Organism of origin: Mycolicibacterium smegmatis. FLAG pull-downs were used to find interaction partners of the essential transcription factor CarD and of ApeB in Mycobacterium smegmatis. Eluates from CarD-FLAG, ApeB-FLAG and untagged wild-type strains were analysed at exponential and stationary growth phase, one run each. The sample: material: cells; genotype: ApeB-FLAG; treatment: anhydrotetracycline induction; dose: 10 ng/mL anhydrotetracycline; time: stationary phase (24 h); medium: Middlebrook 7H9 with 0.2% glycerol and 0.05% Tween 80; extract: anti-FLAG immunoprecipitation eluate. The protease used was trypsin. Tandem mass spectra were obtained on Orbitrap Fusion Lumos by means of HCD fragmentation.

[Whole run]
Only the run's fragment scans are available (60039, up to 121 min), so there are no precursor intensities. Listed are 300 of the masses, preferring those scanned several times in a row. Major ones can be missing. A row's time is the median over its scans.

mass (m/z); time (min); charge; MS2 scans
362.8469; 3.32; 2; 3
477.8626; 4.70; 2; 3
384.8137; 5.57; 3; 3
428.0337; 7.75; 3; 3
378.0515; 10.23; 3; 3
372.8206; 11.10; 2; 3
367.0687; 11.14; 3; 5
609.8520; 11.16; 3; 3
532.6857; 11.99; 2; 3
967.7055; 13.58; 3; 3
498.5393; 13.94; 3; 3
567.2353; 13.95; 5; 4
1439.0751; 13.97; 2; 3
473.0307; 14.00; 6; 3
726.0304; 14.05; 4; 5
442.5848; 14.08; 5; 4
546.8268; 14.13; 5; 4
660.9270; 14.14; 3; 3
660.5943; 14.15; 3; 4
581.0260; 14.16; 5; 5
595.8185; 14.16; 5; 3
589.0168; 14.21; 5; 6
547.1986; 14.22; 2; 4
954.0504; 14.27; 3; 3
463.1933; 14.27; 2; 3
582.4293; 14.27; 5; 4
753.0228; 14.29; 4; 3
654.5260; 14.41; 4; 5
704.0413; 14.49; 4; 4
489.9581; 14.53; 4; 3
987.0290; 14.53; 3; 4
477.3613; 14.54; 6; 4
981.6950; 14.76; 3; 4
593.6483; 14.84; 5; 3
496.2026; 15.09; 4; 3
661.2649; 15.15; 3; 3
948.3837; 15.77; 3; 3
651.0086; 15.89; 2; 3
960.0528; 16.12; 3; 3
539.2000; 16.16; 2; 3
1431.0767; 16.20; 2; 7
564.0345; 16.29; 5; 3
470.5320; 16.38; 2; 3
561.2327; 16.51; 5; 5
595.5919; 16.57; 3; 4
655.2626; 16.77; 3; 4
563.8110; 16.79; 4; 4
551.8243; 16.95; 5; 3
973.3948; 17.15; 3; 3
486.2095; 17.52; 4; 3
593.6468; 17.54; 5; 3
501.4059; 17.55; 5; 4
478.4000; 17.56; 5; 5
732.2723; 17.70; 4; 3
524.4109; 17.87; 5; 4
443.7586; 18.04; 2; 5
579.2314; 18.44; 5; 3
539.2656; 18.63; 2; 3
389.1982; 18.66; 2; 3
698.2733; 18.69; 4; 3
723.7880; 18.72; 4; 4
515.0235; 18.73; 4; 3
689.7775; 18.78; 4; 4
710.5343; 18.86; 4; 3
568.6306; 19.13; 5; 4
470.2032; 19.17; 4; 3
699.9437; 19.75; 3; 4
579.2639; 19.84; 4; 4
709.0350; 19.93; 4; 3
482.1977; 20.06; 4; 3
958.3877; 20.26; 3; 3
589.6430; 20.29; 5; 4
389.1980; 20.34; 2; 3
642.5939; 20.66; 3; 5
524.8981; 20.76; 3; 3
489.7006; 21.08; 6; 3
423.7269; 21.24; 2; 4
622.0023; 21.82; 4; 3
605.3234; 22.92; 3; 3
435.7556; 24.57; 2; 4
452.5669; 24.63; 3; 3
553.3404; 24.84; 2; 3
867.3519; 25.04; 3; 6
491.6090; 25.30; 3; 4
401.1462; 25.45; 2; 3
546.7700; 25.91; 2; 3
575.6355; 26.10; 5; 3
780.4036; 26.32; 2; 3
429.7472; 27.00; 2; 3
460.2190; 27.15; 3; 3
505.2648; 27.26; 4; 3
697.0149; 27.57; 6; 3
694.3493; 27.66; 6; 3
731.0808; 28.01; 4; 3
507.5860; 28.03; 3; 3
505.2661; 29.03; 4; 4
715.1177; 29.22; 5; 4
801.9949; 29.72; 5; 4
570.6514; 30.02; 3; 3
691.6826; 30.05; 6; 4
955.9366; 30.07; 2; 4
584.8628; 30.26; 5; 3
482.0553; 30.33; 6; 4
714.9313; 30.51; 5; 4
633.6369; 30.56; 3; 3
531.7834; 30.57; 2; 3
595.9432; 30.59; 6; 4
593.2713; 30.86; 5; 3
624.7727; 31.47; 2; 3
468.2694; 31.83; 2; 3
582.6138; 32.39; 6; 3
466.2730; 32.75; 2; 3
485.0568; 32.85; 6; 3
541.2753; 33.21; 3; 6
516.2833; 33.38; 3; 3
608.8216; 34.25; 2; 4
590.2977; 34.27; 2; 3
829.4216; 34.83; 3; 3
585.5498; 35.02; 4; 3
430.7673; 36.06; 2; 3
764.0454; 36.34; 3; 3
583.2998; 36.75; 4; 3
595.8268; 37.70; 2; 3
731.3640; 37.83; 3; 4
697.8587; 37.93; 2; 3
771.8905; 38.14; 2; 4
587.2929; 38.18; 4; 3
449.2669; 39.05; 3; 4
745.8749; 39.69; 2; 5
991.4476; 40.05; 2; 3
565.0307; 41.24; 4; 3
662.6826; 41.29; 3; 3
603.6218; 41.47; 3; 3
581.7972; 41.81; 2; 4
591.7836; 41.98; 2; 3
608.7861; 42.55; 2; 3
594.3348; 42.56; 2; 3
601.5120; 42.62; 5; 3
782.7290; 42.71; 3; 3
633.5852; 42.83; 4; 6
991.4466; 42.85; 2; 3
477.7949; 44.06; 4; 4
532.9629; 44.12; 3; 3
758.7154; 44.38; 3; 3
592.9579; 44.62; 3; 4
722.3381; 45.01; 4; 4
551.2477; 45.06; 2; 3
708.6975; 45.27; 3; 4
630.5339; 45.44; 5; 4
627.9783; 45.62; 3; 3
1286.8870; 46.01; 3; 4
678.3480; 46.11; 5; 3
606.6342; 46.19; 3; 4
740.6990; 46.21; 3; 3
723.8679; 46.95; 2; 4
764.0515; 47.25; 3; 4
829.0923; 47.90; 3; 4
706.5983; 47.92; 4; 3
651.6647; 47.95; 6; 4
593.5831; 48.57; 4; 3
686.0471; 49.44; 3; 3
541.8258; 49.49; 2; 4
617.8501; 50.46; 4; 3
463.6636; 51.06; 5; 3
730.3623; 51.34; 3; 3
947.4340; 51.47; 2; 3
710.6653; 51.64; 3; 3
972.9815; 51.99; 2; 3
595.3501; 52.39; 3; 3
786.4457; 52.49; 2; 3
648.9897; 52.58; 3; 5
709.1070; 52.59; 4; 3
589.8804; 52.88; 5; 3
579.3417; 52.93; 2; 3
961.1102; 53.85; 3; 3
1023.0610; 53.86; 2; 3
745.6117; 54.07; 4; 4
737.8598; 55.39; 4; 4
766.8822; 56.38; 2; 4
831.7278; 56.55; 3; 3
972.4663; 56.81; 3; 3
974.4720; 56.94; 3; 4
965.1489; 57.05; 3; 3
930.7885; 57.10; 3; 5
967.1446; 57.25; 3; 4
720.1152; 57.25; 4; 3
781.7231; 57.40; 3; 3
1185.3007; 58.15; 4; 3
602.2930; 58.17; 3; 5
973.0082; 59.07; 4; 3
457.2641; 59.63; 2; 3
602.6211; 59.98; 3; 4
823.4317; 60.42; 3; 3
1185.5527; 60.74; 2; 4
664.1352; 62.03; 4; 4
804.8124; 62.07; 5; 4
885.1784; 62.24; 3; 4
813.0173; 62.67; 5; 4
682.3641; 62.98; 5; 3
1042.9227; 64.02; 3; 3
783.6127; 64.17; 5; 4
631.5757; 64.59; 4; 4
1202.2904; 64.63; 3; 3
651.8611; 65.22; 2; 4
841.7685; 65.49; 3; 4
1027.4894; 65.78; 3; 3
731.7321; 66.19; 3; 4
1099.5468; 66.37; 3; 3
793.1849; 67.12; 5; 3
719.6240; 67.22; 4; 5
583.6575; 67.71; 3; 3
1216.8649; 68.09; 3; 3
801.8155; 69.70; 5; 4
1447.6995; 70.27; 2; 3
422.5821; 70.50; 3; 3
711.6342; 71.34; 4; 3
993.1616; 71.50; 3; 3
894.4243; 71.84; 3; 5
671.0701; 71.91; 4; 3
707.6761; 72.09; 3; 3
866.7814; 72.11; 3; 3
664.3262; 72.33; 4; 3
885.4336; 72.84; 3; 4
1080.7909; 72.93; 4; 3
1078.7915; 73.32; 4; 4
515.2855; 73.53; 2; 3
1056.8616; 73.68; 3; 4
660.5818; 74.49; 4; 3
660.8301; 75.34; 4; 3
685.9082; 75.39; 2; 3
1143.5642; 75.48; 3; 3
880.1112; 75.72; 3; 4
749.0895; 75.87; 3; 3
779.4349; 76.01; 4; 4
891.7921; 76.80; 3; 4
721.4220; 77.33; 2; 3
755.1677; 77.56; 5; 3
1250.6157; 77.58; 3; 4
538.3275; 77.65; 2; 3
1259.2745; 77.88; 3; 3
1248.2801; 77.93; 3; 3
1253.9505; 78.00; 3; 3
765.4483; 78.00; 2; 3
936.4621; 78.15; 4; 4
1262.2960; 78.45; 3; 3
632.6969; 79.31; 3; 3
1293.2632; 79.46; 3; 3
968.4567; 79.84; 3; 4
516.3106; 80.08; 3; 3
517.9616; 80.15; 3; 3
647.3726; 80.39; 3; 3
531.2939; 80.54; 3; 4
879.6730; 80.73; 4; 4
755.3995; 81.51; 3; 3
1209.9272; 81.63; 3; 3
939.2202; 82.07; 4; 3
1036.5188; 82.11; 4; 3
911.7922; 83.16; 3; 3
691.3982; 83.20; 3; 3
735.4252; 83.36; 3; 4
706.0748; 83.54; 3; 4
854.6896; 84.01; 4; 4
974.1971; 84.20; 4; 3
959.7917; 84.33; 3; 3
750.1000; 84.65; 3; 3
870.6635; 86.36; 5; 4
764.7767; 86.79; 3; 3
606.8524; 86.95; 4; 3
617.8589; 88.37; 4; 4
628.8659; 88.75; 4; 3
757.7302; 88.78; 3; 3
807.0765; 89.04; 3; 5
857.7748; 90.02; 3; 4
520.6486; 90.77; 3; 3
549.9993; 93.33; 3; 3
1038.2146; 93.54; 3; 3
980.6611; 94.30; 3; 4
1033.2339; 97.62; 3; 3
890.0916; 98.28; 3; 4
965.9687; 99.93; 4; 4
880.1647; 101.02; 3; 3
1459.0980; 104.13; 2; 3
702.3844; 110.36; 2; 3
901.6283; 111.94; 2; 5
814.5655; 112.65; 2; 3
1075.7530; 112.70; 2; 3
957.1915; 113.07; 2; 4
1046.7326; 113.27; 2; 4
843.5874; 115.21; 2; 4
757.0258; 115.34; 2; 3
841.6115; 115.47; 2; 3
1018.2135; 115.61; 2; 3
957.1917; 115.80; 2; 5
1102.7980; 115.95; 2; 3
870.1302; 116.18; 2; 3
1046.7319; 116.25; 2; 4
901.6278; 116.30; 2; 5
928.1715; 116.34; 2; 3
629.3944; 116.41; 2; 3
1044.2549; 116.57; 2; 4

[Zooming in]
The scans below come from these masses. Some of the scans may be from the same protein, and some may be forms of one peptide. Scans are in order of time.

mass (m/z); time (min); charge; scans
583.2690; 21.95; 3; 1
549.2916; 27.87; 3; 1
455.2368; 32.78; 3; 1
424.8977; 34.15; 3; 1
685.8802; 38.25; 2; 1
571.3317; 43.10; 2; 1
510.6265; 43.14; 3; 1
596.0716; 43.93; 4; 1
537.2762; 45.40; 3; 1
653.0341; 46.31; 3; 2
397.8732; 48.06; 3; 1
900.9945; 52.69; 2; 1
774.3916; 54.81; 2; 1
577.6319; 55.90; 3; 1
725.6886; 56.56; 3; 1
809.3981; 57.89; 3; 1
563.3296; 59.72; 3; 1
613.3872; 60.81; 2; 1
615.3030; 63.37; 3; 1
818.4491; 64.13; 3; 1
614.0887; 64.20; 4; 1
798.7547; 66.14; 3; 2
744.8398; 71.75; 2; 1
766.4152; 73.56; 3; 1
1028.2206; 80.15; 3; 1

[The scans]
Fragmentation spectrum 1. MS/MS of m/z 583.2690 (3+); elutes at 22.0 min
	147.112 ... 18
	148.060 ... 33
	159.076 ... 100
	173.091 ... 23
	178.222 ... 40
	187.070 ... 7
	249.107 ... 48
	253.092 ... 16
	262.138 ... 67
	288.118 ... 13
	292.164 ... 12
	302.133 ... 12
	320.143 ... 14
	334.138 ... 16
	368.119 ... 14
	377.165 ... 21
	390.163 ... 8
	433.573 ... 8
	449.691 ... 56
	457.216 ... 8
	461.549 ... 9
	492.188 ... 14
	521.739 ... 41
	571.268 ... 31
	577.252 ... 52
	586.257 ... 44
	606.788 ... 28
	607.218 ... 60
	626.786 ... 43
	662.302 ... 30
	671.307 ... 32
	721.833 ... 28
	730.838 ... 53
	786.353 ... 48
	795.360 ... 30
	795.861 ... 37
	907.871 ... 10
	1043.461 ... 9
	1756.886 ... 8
Possible sequences: {"SAEGFVDDRGGHTVATE": "90%"}
Source protein: Signal transduction histidine-protein kinase/phosphatase MprB (mprB, A0R3I7)
Assignments: 148.06 y1; 159.08 b2; 249.11 y2; 288.12 b3; 302.13 y3-H2O; 320.14 y3; 334.14 internal-EGF; 721.83 y14-H2O 2+; 730.84 y14 2+; 786.35 y15-H2O 2+; 795.36 y15 2+; 795.86 y15 2+ M+1

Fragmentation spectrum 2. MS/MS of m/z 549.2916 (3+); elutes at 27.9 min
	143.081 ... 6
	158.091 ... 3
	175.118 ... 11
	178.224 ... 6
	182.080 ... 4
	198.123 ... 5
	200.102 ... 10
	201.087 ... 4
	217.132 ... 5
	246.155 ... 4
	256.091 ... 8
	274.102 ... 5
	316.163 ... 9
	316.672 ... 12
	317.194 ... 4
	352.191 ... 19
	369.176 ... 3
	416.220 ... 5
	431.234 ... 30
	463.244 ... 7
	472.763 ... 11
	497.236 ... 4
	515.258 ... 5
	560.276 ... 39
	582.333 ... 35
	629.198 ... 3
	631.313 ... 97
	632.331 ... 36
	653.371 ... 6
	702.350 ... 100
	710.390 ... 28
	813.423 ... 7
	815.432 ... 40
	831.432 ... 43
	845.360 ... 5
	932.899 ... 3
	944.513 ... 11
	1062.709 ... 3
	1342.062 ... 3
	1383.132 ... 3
Possible sequences: {"KSTPFAAQLAAENAAR": "99%"}
Source protein: Small ribosomal subunit protein uS11 (rpsK, A0QSL6)
Assignments: 143.08 internal-AA; 158.09 y1-NH3; 175.12 y1; 198.12 b2-H2O; 200.10 internal-AQ; 201.09 internal-AE; 246.16 y2; 316.16 y6 2+; 316.67 b6 2+; 317.19 y3; 352.19 b7 2+; 416.22 b8 2+; 431.23 y4; 463.24 y9-H2O 2+; 472.76 b9 2+; 515.26 internal-PFAAQ; 560.28 y5; 631.31 y6; 632.33 b6; 702.35 y7; 813.42 b8-H2O; 815.43 y8; 831.43 b8; 944.51 b9

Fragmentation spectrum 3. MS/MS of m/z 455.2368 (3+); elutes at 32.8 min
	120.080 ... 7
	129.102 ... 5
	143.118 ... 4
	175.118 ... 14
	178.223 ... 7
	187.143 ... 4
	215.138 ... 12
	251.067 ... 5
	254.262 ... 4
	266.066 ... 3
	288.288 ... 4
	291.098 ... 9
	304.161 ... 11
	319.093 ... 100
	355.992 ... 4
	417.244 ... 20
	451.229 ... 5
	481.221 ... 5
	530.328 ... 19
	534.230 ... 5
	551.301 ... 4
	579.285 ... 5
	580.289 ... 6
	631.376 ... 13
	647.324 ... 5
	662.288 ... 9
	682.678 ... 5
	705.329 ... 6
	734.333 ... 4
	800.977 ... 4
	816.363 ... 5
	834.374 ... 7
Possible sequences: {"DFRDQATLIER": "99%"}
Source protein: Uncharacterized protein (MSMEI_1229, I7F7Z3)
Assignments: 120.08 Imm-F; 175.12 y1; 304.16 y2; 417.24 y3; 530.33 y4; 534.23 b4; 551.30 y9 2+; 631.38 y5; 662.29 b5; 816.36 b7-H2O; 834.37 b7

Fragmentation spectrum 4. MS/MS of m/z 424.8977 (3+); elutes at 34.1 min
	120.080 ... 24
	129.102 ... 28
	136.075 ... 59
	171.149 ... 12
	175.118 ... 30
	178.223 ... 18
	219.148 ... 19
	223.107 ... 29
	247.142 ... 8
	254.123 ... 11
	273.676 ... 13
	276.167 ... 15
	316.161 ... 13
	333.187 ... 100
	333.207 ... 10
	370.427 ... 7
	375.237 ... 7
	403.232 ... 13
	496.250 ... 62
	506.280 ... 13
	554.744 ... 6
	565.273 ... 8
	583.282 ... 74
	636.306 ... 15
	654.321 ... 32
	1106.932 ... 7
Possible sequences: {"MKFVLASYGTR": "99%"}
Source protein: Glycosyl transferase (gtf1, A0QPG4)
Assignments: 120.08 Imm-F; 136.08 Imm-Y; 175.12 y1; 219.15 internal-FV-CO; 247.14 internal-FV; 276.17 y2; 316.16 y3-NH3; 333.19 y3; 375.24 internal-KFV; 496.25 y4; 506.28 b4; 565.27 y5-H2O; 583.28 y5; 636.31 y6-H2O; 654.32 y6

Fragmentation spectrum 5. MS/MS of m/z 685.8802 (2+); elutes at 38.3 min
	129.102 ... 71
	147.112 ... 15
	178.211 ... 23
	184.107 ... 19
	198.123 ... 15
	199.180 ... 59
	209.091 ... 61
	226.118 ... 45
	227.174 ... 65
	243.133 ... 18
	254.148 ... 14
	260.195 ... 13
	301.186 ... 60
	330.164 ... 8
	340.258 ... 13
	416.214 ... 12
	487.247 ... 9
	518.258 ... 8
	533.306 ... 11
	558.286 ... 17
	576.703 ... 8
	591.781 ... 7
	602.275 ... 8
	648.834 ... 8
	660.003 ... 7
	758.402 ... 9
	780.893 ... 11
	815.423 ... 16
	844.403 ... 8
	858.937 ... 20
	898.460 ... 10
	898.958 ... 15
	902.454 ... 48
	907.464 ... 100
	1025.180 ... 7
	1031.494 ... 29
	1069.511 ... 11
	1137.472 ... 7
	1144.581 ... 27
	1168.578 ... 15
Possible sequences: {"LLIESGSLAADPGK": "99%"}
Source protein: Signal transduction histidine-protein kinase/phosphatase MprB (mprB, A0R3I7)
Assignments: 129.10 y1-H2O; 147.11 y1; 199.18 a2; 227.17 b2; 243.13 internal-IE; 301.19 y3; 330.16 internal-IES; 340.26 b3; 416.21 y4; 487.25 y5; 558.29 y6; 758.40 y8; 815.42 y9; 902.45 y10; 1031.49 y11; 1144.58 y12

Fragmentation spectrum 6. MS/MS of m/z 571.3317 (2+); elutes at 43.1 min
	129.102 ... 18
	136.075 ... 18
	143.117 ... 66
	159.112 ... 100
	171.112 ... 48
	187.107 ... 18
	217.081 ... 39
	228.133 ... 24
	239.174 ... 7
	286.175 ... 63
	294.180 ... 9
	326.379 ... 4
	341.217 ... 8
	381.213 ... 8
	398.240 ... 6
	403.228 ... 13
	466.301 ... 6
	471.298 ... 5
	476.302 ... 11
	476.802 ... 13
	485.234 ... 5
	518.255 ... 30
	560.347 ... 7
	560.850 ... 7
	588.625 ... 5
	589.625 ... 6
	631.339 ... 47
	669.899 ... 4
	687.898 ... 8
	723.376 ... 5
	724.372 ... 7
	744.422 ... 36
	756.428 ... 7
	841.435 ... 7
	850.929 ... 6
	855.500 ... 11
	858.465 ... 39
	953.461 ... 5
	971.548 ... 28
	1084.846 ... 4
Possible sequences: {"AVLNLLDNAAK": "99%"}
Source protein: Signal transduction histidine-protein kinase/phosphatase MprB (mprB, A0R3I7)
Assignments: 129.10 y1-H2O; 143.12 a2; 171.11 b2; 228.13 internal-LN; 341.22 internal-LNL; 381.21 b4-NH3; 398.24 b4; 403.23 y4; 518.26 y5; 631.34 y6; 744.42 y7; 841.44 y8-NH3; 858.47 y8; 971.55 y9

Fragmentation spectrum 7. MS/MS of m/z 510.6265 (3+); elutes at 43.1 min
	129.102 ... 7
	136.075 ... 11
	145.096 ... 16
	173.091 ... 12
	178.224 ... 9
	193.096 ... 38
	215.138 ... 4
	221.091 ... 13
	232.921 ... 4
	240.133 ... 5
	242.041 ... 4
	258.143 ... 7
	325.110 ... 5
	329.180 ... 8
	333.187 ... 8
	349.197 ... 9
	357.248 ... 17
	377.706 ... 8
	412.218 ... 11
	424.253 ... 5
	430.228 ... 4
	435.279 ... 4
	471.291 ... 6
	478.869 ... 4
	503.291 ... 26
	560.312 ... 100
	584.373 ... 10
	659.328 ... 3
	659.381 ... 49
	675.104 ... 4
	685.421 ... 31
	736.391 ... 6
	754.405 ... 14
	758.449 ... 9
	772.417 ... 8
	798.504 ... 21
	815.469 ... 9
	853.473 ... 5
Possible sequences: {"TASAVIATGVVGGLASR": "99%"}
Source protein: Tryptophan-rich sensory protein (MSMEG_1131, A0QRI7)
Assignments: 145.10 a2; 173.09 b2; 240.13 internal-SAV-H2O; 258.14 internal-SAV; 329.18 internal-ASAV; 333.19 y3; 412.22 b5-H2O; 424.25 y14 3+; 430.23 b5; 503.29 y5; 560.31 y6; 659.38 y7; 754.41 b9-H2O; 758.45 y8; 772.42 b9; 815.47 y9; 853.47 b10-H2O

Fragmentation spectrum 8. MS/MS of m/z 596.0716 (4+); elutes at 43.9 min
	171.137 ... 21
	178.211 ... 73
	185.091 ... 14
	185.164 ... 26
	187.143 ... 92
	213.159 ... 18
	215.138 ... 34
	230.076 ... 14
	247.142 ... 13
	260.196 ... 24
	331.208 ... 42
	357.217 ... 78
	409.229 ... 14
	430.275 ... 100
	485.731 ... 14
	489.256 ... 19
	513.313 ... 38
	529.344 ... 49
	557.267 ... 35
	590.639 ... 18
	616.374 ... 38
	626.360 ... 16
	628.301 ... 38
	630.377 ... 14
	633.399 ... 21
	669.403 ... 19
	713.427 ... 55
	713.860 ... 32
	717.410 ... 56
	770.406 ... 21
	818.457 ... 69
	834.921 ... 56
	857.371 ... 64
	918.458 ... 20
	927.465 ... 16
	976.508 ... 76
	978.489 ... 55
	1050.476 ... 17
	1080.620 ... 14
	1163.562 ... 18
Possible sequences: {"MKFVLASYGTRGDIEPSVVVGR": "90%"}
Source protein: Glycosyl transferase (gtf1, A0QPG4)
Assignments: 185.09 internal-PS; 185.16 internal-VL-CO; 213.16 internal-VL; 247.14 internal-FV; 331.21 y3; 357.22 y7 2+; 430.28 y4; 489.26 b4-NH3; 529.34 y5; 616.37 y6; 713.43 y7; 713.86 b13 2+; 770.41 b14 2+; 834.92 b15 2+; 918.46 b17-NH3 2+

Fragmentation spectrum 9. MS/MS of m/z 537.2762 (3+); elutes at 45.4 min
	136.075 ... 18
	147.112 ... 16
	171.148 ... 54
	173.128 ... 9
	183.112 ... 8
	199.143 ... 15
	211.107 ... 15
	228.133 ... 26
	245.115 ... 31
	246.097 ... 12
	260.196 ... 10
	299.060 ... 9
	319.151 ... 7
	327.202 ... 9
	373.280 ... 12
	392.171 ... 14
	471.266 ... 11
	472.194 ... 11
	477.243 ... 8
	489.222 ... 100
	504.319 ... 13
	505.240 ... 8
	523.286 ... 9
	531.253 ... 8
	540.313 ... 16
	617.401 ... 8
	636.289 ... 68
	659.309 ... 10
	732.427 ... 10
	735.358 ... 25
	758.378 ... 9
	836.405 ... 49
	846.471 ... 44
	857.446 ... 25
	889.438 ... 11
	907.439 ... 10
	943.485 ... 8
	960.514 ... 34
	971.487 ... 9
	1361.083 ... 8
Possible sequences: {"VVGAVNYATVFPGC(cam)R": "99%"}
Source protein: Glycosyl transferase (gtf1, A0QPG4)
Assignments: 136.08 Imm-Y; 171.15 a2; 199.14 b2; 228.13 internal-VGA; 245.12 y4 2+; 327.20 b4; 392.17 y3; 472.19 y4-NH3; 489.22 y4; 523.29 b6-NH3; 540.31 b6; 636.29 y5; 735.36 y6; 836.41 y7; 857.45 b9-H2O; 889.44 y8-H2O; 907.44 y8

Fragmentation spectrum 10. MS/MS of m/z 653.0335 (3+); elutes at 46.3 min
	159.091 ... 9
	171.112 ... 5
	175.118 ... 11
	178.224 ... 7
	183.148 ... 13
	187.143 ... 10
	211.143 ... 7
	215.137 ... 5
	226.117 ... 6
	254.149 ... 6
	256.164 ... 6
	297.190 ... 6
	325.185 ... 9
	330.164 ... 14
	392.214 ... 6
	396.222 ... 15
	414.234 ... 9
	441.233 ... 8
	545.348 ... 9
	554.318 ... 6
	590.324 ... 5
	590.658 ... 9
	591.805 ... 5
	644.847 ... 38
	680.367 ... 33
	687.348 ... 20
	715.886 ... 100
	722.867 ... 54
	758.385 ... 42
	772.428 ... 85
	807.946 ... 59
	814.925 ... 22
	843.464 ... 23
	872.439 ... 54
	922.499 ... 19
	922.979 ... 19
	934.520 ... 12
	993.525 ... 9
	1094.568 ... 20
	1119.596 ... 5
Possible sequences: {"LGTAAIAAGALAASSADLTRR": "99%"}
Source protein: Tryptophan-rich sensory protein (MSMEG_1131, A0QRI7)
Assignments: 171.11 b2; 175.12 y1; 187.14 internal-LT-CO; 215.14 internal-LT; 254.15 b3-H2O; 256.16 internal-AAI; 325.19 b4-H2O; 330.16 internal-DLT; 396.22 b5-H2O; 414.23 b5; 545.35 y4; 644.85 y13 2+; 680.37 y14 2+; 715.89 y15 2+; 772.43 y16 2+; 807.95 y17 2+; 843.46 y18 2+; 922.50 y20 2+

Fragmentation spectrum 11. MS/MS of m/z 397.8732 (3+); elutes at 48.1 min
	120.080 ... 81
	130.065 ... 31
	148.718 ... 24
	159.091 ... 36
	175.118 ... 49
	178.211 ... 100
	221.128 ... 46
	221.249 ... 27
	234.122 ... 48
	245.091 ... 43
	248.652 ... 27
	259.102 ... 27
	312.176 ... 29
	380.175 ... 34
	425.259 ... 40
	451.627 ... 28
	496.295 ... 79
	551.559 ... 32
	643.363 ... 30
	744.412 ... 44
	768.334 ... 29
Possible sequences: {"NFWTFALHR": "99%"}
Source protein: Glycosyl transferase (gtf1, A0QPG4)
Assignments: 120.08 Imm-F; 159.09 Imm-W; 175.12 y1; 234.12 a2; 245.09 b2-NH3; 248.65 y4 2+; 312.18 y2; 425.26 y3; 496.30 y4; 643.36 y5; 744.41 y6

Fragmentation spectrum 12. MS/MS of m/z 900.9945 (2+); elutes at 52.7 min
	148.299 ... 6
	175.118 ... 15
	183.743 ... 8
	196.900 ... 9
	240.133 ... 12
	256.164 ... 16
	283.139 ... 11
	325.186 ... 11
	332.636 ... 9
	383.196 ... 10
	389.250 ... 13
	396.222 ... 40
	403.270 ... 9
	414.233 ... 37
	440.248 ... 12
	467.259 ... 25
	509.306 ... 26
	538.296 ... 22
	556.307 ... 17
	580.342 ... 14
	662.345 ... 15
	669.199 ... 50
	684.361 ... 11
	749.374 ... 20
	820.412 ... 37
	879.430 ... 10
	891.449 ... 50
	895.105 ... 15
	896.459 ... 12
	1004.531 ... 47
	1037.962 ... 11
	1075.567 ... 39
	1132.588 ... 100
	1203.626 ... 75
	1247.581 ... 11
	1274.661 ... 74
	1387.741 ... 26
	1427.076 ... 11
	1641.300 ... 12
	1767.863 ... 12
Compared with scan 10, this peptide measures about 156.10 Da lighter. Shared peaks include that scan's b5 and y1. Shifted by that mass: that scan's y4 to 389.25 (y3 here).
Possible sequences: {"LGTAAIAAGALAASSADLTR": "99%"}
Source protein: Tryptophan-rich sensory protein (MSMEG_1131, A0QRI7)
Assignments: 175.12 y1; 256.16 internal-AAI; 325.19 b4-H2O; 389.25 y3; 396.22 b5-H2O; 414.23 b5; 509.31 b6-H2O; 580.34 b7-H2O; 662.35 y6; 749.37 y7; 820.41 y8; 891.45 y9; 1004.53 y10; 1075.57 y11; 1132.59 y12; 1203.63 y13; 1274.66 y14; 1387.74 y15

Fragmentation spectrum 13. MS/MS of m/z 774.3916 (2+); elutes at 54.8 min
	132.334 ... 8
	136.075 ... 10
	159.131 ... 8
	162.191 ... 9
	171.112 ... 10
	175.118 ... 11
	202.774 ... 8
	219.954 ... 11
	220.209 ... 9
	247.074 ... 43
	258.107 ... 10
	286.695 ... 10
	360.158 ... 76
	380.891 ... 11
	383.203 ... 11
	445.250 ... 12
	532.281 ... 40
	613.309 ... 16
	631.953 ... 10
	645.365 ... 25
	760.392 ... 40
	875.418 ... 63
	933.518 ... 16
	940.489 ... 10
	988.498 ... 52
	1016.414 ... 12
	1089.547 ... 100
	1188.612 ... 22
Possible sequences: {"MDLVTLDDISGAAAR": "99%"}
Source protein: threonine ammonia-lyase (MSMEG_3532, A0QY48)
Assignments: 175.12 y1; 247.07 b2; 360.16 b3; 445.25 y5; 532.28 y6; 645.37 y7; 760.39 y8; 875.42 y9; 988.50 y10; 1089.55 y11; 1188.61 y12

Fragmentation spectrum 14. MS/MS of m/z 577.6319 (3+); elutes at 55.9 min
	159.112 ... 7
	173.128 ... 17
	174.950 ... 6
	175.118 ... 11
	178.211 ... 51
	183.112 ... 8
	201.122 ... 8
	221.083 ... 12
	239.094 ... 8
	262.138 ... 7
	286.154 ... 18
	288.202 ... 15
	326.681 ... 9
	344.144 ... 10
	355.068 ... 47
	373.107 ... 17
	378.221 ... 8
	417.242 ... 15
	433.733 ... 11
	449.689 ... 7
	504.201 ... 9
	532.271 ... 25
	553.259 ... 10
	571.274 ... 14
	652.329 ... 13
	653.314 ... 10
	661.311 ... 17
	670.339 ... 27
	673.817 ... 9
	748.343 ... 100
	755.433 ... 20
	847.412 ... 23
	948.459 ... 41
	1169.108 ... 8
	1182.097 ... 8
Possible sequences: {"QVIDDVITVSEDEIR": "99%"}
Source protein: threonine ammonia-lyase (MSMEG_3532, A0QY48)
Assignments: 173.13 internal-TV-CO; 175.12 y1; 183.11 internal-TV-H2O; 201.12 internal-TV; 288.20 y2; 344.14 internal-IDD; 417.24 y3; 532.27 y4; 553.26 b5-H2O; 571.27 b5; 652.33 b6-H2O; 653.31 b6-NH3; 661.31 y5; 670.34 b6; 748.34 y6; 847.41 y7; 948.46 y8

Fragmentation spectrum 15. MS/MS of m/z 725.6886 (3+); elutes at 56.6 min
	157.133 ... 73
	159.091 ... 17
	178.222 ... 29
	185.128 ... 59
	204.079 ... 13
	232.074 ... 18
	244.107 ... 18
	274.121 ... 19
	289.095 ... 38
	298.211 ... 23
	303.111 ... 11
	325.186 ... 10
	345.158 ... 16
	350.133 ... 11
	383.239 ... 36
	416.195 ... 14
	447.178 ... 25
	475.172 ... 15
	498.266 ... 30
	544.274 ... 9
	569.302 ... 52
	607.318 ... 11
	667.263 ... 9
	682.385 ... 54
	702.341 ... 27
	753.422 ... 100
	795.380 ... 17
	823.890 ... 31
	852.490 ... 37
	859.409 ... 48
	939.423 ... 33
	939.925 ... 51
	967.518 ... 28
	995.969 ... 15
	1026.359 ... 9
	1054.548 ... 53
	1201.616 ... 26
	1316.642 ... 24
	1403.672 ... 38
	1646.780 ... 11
Possible sequences: {"ALIC(cam)AGWSDFSDVALADHVK": "99%"}
Source protein: Glycosyl transferase (gtf1, A0QPG4)
Assignments: 157.13 a2; 159.09 Imm-W; 185.13 b2; 204.08 internal-C(cam)A-CO; 232.07 internal-C(cam)A; 244.11 internal-GW; 274.12 internal-IC(cam); 289.10 internal-C(cam)AG; 298.21 b3; 345.16 internal-IC(cam)A; 350.13 internal-SDF; 383.24 y3; 475.17 internal-C(cam)AGW; 498.27 y4; 569.30 y5; 682.39 y6; 702.34 y13 2+; 753.42 y7; 795.38 y14 2+; 823.89 y15 2+; 852.49 y8; 859.41 b8; 939.42 y17 2+; 939.93 y17 2+ M+1; 967.52 y9; 995.97 y18 2+; 1054.55 y10; 1201.62 y11; 1316.64 y12; 1403.67 y13; 1646.78 y15

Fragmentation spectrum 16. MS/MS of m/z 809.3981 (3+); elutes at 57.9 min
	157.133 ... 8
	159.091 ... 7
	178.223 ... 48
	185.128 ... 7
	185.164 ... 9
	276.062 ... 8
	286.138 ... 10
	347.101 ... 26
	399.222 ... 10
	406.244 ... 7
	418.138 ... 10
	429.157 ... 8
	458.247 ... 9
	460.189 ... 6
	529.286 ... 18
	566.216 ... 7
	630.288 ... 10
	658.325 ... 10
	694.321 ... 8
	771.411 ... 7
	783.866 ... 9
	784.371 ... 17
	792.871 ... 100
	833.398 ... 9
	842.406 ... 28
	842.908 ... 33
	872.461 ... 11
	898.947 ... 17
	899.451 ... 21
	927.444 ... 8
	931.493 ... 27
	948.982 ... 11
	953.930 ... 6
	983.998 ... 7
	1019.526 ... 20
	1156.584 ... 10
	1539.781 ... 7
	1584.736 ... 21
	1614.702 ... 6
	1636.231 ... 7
Possible sequences: {"IAC(cam)DAVLVPTDDHFTIEAPWR": "99%"}
Source protein: Uncharacterized protein (MSMEI_1229, I7F7Z3)
Assignments: 157.13 a2; 159.09 Imm-W; 185.13 b2; 276.06 internal-C(cam)D; 286.14 internal-DAV; 347.10 internal-AC(cam)D; 399.22 internal-DAVL; 418.14 internal-AC(cam)DA; 429.16 internal-PTDD; 458.25 y3; 460.19 b4; 529.29 y4; 566.22 internal-PTDDH; 630.29 b6; 658.33 y5; 771.41 y6; 783.87 y13-H2O 2+; 792.87 y13 2+; 833.40 y14-H2O 2+; 842.41 y14 2+; 842.91 y14 2+ M+1; 872.46 y7; 898.95 y15 2+; 899.45 y15 2+ M+1; 984.00 y17 2+; 1019.53 y8; 1156.58 y9; 1584.74 y13

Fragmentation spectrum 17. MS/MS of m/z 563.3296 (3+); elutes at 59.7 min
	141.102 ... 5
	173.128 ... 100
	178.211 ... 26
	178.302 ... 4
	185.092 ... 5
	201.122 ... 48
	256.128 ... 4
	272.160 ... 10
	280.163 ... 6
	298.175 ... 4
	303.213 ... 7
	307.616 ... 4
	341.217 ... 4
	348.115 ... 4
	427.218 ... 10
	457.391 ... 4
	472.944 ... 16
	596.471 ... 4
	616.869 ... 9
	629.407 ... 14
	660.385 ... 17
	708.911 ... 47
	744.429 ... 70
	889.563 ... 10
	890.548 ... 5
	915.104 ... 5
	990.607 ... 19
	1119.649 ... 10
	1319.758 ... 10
Possible sequences: {"TVAPSLETFLNVIRK": "99%"}
Source protein: Small ribosomal subunit protein bS6 (rpsF, A0R7F9)
Assignments: 173.13 a2; 185.09 internal-PS; 201.12 b2; 256.13 internal-APS; 272.16 b3; 280.16 internal-PSL-H2O; 298.18 internal-PSL; 303.21 y2; 427.22 internal-PSLE; 472.94 y12 3+; 616.87 y10 2+; 629.41 y5; 660.39 y11 2+; 708.91 y12 2+; 744.43 y13 2+; 889.56 y7; 990.61 y8; 1119.65 y9; 1319.76 y11

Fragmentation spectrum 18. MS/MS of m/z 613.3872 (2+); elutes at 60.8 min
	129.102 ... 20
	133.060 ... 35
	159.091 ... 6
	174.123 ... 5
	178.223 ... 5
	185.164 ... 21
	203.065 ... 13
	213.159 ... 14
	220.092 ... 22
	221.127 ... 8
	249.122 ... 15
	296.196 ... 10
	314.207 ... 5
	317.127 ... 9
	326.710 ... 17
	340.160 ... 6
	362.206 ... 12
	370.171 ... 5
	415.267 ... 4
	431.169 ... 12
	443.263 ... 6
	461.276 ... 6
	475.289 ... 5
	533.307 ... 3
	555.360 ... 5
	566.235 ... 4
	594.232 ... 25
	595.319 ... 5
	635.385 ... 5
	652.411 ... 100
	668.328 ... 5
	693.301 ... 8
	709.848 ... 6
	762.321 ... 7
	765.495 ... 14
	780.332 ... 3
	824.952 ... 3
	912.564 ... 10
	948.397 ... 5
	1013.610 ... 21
Possible sequences: {"LVTFLPPVLAR": "99%"}
Source protein: Glycosyl transferase (gtf1, A0QPG4)
Assignments: 185.16 a2; 213.16 b2; 221.13 internal-TF-CO; 249.12 internal-TF; 296.20 b3-H2O; 314.21 b3; 326.71 y6 2+; 362.21 internal-TFL; 443.26 b4-H2O; 461.28 b4; 555.36 y5; 635.39 y6-NH3; 652.41 y6; 765.50 y7; 912.56 y8; 1013.61 y9

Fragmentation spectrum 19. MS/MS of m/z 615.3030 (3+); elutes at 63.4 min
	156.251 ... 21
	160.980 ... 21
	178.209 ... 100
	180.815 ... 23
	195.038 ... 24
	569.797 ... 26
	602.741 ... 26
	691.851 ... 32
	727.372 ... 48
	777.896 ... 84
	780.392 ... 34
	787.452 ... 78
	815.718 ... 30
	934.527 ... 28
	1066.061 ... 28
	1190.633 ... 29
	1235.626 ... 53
Possible sequences: {"ASMTAFDWFAWRLNK": "90%"}
Source protein: Glycosyl transferase (gtf1, A0QPG4)
Assignments: 691.85 y10 2+; 727.37 y11 2+; 777.90 y12 2+; 787.45 y6; 934.53 y7; 1235.63 y9

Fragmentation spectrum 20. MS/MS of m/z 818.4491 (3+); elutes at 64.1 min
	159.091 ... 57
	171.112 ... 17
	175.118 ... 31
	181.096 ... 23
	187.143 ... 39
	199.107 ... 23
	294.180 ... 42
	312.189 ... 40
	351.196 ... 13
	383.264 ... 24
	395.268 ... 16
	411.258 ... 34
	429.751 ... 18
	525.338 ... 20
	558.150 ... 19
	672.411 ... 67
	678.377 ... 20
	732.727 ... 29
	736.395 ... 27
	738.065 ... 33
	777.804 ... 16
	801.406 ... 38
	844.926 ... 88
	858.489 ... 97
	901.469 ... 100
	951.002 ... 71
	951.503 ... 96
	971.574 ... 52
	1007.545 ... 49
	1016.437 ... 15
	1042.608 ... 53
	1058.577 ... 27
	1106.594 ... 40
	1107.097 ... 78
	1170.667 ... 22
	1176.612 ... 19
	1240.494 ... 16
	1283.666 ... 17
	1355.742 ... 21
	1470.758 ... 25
Possible sequences: {"AGLPTLVLSMDANQALWGAQIKR": "99%"}
Source protein: Glycosyl transferase (gtf1, A0QPG4)
Assignments: 159.09 Imm-W; 171.11 internal-GL; 175.12 y1; 181.10 internal-PT-H2O; 199.11 internal-PT; 294.18 internal-LPT-H2O; 312.19 internal-LPT; 411.26 internal-PTLV; 429.75 y7 2+; 672.41 y6; 678.38 y12 2+; 738.07 y20 3+; 801.41 y14 2+; 844.93 y15 2+; 858.49 y7; 901.47 y16 2+; 951.00 y17 2+; 951.50 y17 2+ M+1; 971.57 y8; 1007.55 y18 2+; 1042.61 y9; 1106.59 y20 2+; 1107.10 y20 2+ M+1; 1170.67 y10; 1283.67 b13; 1355.74 y12

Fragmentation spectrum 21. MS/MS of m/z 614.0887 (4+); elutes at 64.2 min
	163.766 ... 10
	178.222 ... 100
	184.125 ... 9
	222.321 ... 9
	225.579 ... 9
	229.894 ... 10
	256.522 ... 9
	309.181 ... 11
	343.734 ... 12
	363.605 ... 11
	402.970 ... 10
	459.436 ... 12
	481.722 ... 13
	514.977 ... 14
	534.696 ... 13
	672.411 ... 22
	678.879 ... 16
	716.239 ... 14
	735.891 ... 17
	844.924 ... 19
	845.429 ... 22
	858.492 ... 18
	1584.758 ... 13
Same neutral mass as scan 20, at another charge and at about the same time. Shared peaks include scan 20's y6, y7 and y15 2+.
Possible sequences: {"AGLPTLVLSMDANQALWGAQIKR": "60%", "something else": "40%"}
Source protein: Glycosyl transferase (gtf1, A0QPG4), if the peptide is right
Assignments: 672.41 y6; 735.89 y13 2+; 844.92 y15 2+; 845.43 y15 2+ M+1; 858.49 y7

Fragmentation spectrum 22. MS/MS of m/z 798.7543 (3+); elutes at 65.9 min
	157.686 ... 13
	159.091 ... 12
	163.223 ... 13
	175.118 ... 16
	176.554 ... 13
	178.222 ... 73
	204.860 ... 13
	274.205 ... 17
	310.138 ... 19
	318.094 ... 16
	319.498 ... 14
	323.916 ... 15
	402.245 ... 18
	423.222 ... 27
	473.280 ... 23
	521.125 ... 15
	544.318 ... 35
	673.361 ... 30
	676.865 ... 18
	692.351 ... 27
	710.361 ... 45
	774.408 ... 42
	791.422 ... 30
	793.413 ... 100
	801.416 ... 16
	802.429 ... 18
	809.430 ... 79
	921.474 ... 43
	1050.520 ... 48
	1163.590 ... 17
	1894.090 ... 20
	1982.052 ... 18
Possible sequences: {"GHTVLMAVPPDLIEFTEAANLR": "99%"}
Source protein: Glycosyl transferase (gtf1, A0QPG4)
Assignments: 175.12 y1; 310.14 internal-PPD; 402.25 y3; 423.22 internal-PPDL; 473.28 y4; 544.32 y5; 673.36 y6; 692.35 b7-H2O; 710.36 b7; 774.41 y7; 791.42 b8-H2O; 793.41 y14 2+; 809.43 b8; 921.47 y8; 1050.52 y9; 1163.59 y10; 1982.05 y18-H2O

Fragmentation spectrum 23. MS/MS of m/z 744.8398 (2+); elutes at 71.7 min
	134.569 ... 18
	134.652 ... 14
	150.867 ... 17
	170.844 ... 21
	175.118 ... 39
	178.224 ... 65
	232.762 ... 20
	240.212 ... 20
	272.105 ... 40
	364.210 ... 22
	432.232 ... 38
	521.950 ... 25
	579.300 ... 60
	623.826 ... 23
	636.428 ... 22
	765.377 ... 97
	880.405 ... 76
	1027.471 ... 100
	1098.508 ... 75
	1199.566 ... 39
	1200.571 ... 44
Relative to scan 19, the neutral mass is about 355.22 Da lighter. Moved by the same mass: that scan's y6 to 432.23 (y3 here), y7 to 579.30 (y4 here), y9 to 880.41 (y6 here).
Possible sequences: {"ASMTAFDWFAWR": "99%"}
Source protein: Glycosyl transferase (gtf1, A0QPG4)
Assignments: 175.12 y1; 272.11 b3-H2O; 432.23 y3; 579.30 y4; 765.38 y5; 880.41 y6; 1027.47 y7; 1098.51 y8

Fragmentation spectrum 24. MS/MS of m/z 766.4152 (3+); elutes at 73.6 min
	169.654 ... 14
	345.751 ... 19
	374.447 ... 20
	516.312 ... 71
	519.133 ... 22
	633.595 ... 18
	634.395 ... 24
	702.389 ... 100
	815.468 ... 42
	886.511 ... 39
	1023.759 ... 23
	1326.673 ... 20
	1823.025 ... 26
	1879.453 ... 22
Against scan 20, the neutral mass is about 156.10 Da lighter. Moved by the same mass: scan 20's y6 to 516.31 (y5 here), y7 to 702.39 (y6 here), y8 to 815.47 (y7 here), y9 to 886.51 (y8 here).
Possible sequences: {"AGLPTLVLSMDANQALWGAQIK": "60%", "something else": "40%"}
Source protein: Glycosyl transferase (gtf1, A0QPG4), if the peptide is right
Assignments: 516.31 y5; 634.40 b7-H2O; 702.39 y6; 815.47 y7; 886.51 y8

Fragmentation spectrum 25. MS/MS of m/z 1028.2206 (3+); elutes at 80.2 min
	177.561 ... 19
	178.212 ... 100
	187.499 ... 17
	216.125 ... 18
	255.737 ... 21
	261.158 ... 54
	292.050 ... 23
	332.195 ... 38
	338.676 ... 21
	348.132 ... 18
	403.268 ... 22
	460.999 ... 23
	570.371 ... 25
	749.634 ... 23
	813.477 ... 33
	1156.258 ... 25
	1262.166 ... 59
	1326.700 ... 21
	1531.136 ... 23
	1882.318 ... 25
Possible sequences: {"IFAVEPELAADTAESLALGSIVEWPVAKR": "60%", "something else": "40%"}
Source protein: threonine ammonia-lyase (MSMEG_3532, A0QY48), if the peptide is right
Assignments: 261.16 b2; 332.20 b3; 570.37 y5; 813.48 y15 2+; 1262.17 y24 2+; 1326.70 y25 2+

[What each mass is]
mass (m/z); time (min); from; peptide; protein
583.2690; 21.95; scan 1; SAEGFVDDRGGHTVATE; mprB
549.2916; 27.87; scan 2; KSTPFAAQLAAENAAR; rpsK
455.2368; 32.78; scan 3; DFRDQATLIER; Uncharacterized protein (I7F7Z3)
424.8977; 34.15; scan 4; MKFVLASYGTR; gtf1
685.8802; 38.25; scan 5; LLIESGSLAADPGK; mprB
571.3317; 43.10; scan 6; AVLNLLDNAAK; mprB
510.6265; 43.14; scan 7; TASAVIATGVVGGLASR; Tryptophan-rich sensory protein (A0QRI7)
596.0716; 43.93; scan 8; MKFVLASYGTRGDIEPSVVVGR; gtf1
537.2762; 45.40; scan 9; VVGAVNYATVFPGC(cam)R; gtf1
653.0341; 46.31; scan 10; LGTAAIAAGALAASSADLTRR; Tryptophan-rich sensory protein (A0QRI7)
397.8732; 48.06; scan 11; NFWTFALHR; gtf1
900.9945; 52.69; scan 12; LGTAAIAAGALAASSADLTR; Tryptophan-rich sensory protein (A0QRI7)
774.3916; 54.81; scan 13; MDLVTLDDISGAAAR; threonine ammonia-lyase (A0QY48)
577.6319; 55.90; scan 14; QVIDDVITVSEDEIR; threonine ammonia-lyase (A0QY48)
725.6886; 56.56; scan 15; ALIC(cam)AGWSDFSDVALADHVK; gtf1
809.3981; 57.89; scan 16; IAC(cam)DAVLVPTDDHFTIEAPWR; Uncharacterized protein (I7F7Z3)
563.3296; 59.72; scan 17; TVAPSLETFLNVIRK; rpsF
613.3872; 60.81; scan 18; LVTFLPPVLAR; gtf1
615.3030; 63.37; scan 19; ASMTAFDWFAWRLNK; gtf1
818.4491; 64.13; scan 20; AGLPTLVLSMDANQALWGAQIKR; gtf1
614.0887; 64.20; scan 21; AGLPTLVLSMDANQALWGAQIKR (uncertain); gtf1, if the peptide is right
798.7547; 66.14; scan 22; GHTVLMAVPPDLIEFTEAANLR; gtf1
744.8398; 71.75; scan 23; ASMTAFDWFAWR; gtf1
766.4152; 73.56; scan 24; AGLPTLVLSMDANQALWGAQIK (uncertain); gtf1, if the peptide is right
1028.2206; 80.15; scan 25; IFAVEPELAADTAESLALGSIVEWPVAKR (uncertain); threonine ammonia-lyase (A0QY48), if the peptide is right

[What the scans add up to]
- Scans 1, 5 and 6: 3 peptides of Signal transduction histidine-protein kinase/phosphatase MprB (mprB, A0R3I7). These scans cover residues 66-79, 360-370 and 476-492 of its 492 residues.
- Scans 3 and 16: 2 peptides of Uncharacterized protein (MSMEI_1229, I7F7Z3). These scans cover residues 15-35 and 249-259 of its 512 residues.
- Scans 4, 8, 9, 11, 15, 18, 19, 20, 22 and 23: 10 peptides of Glycosyl transferase (gtf1, A0QPG4). These scans cover residues 1-22, 28-49, 66-74, 148-173, 285-319 and 336-358 of its 422 residues. Scans 21 and 24 may belong here too.
- Scans 7, 10 and 12: 3 peptides of Tryptophan-rich sensory protein (MSMEG_1131, A0QRI7). These scans cover residues 9-25 and 105-125 of its 161 residues.
- Scans 13 and 14: 2 peptides of threonine ammonia-lyase (MSMEG_3532, A0QY48). These scans cover residues 1-15 and 246-260 of its 316 residues. Scan 25 may belong here too.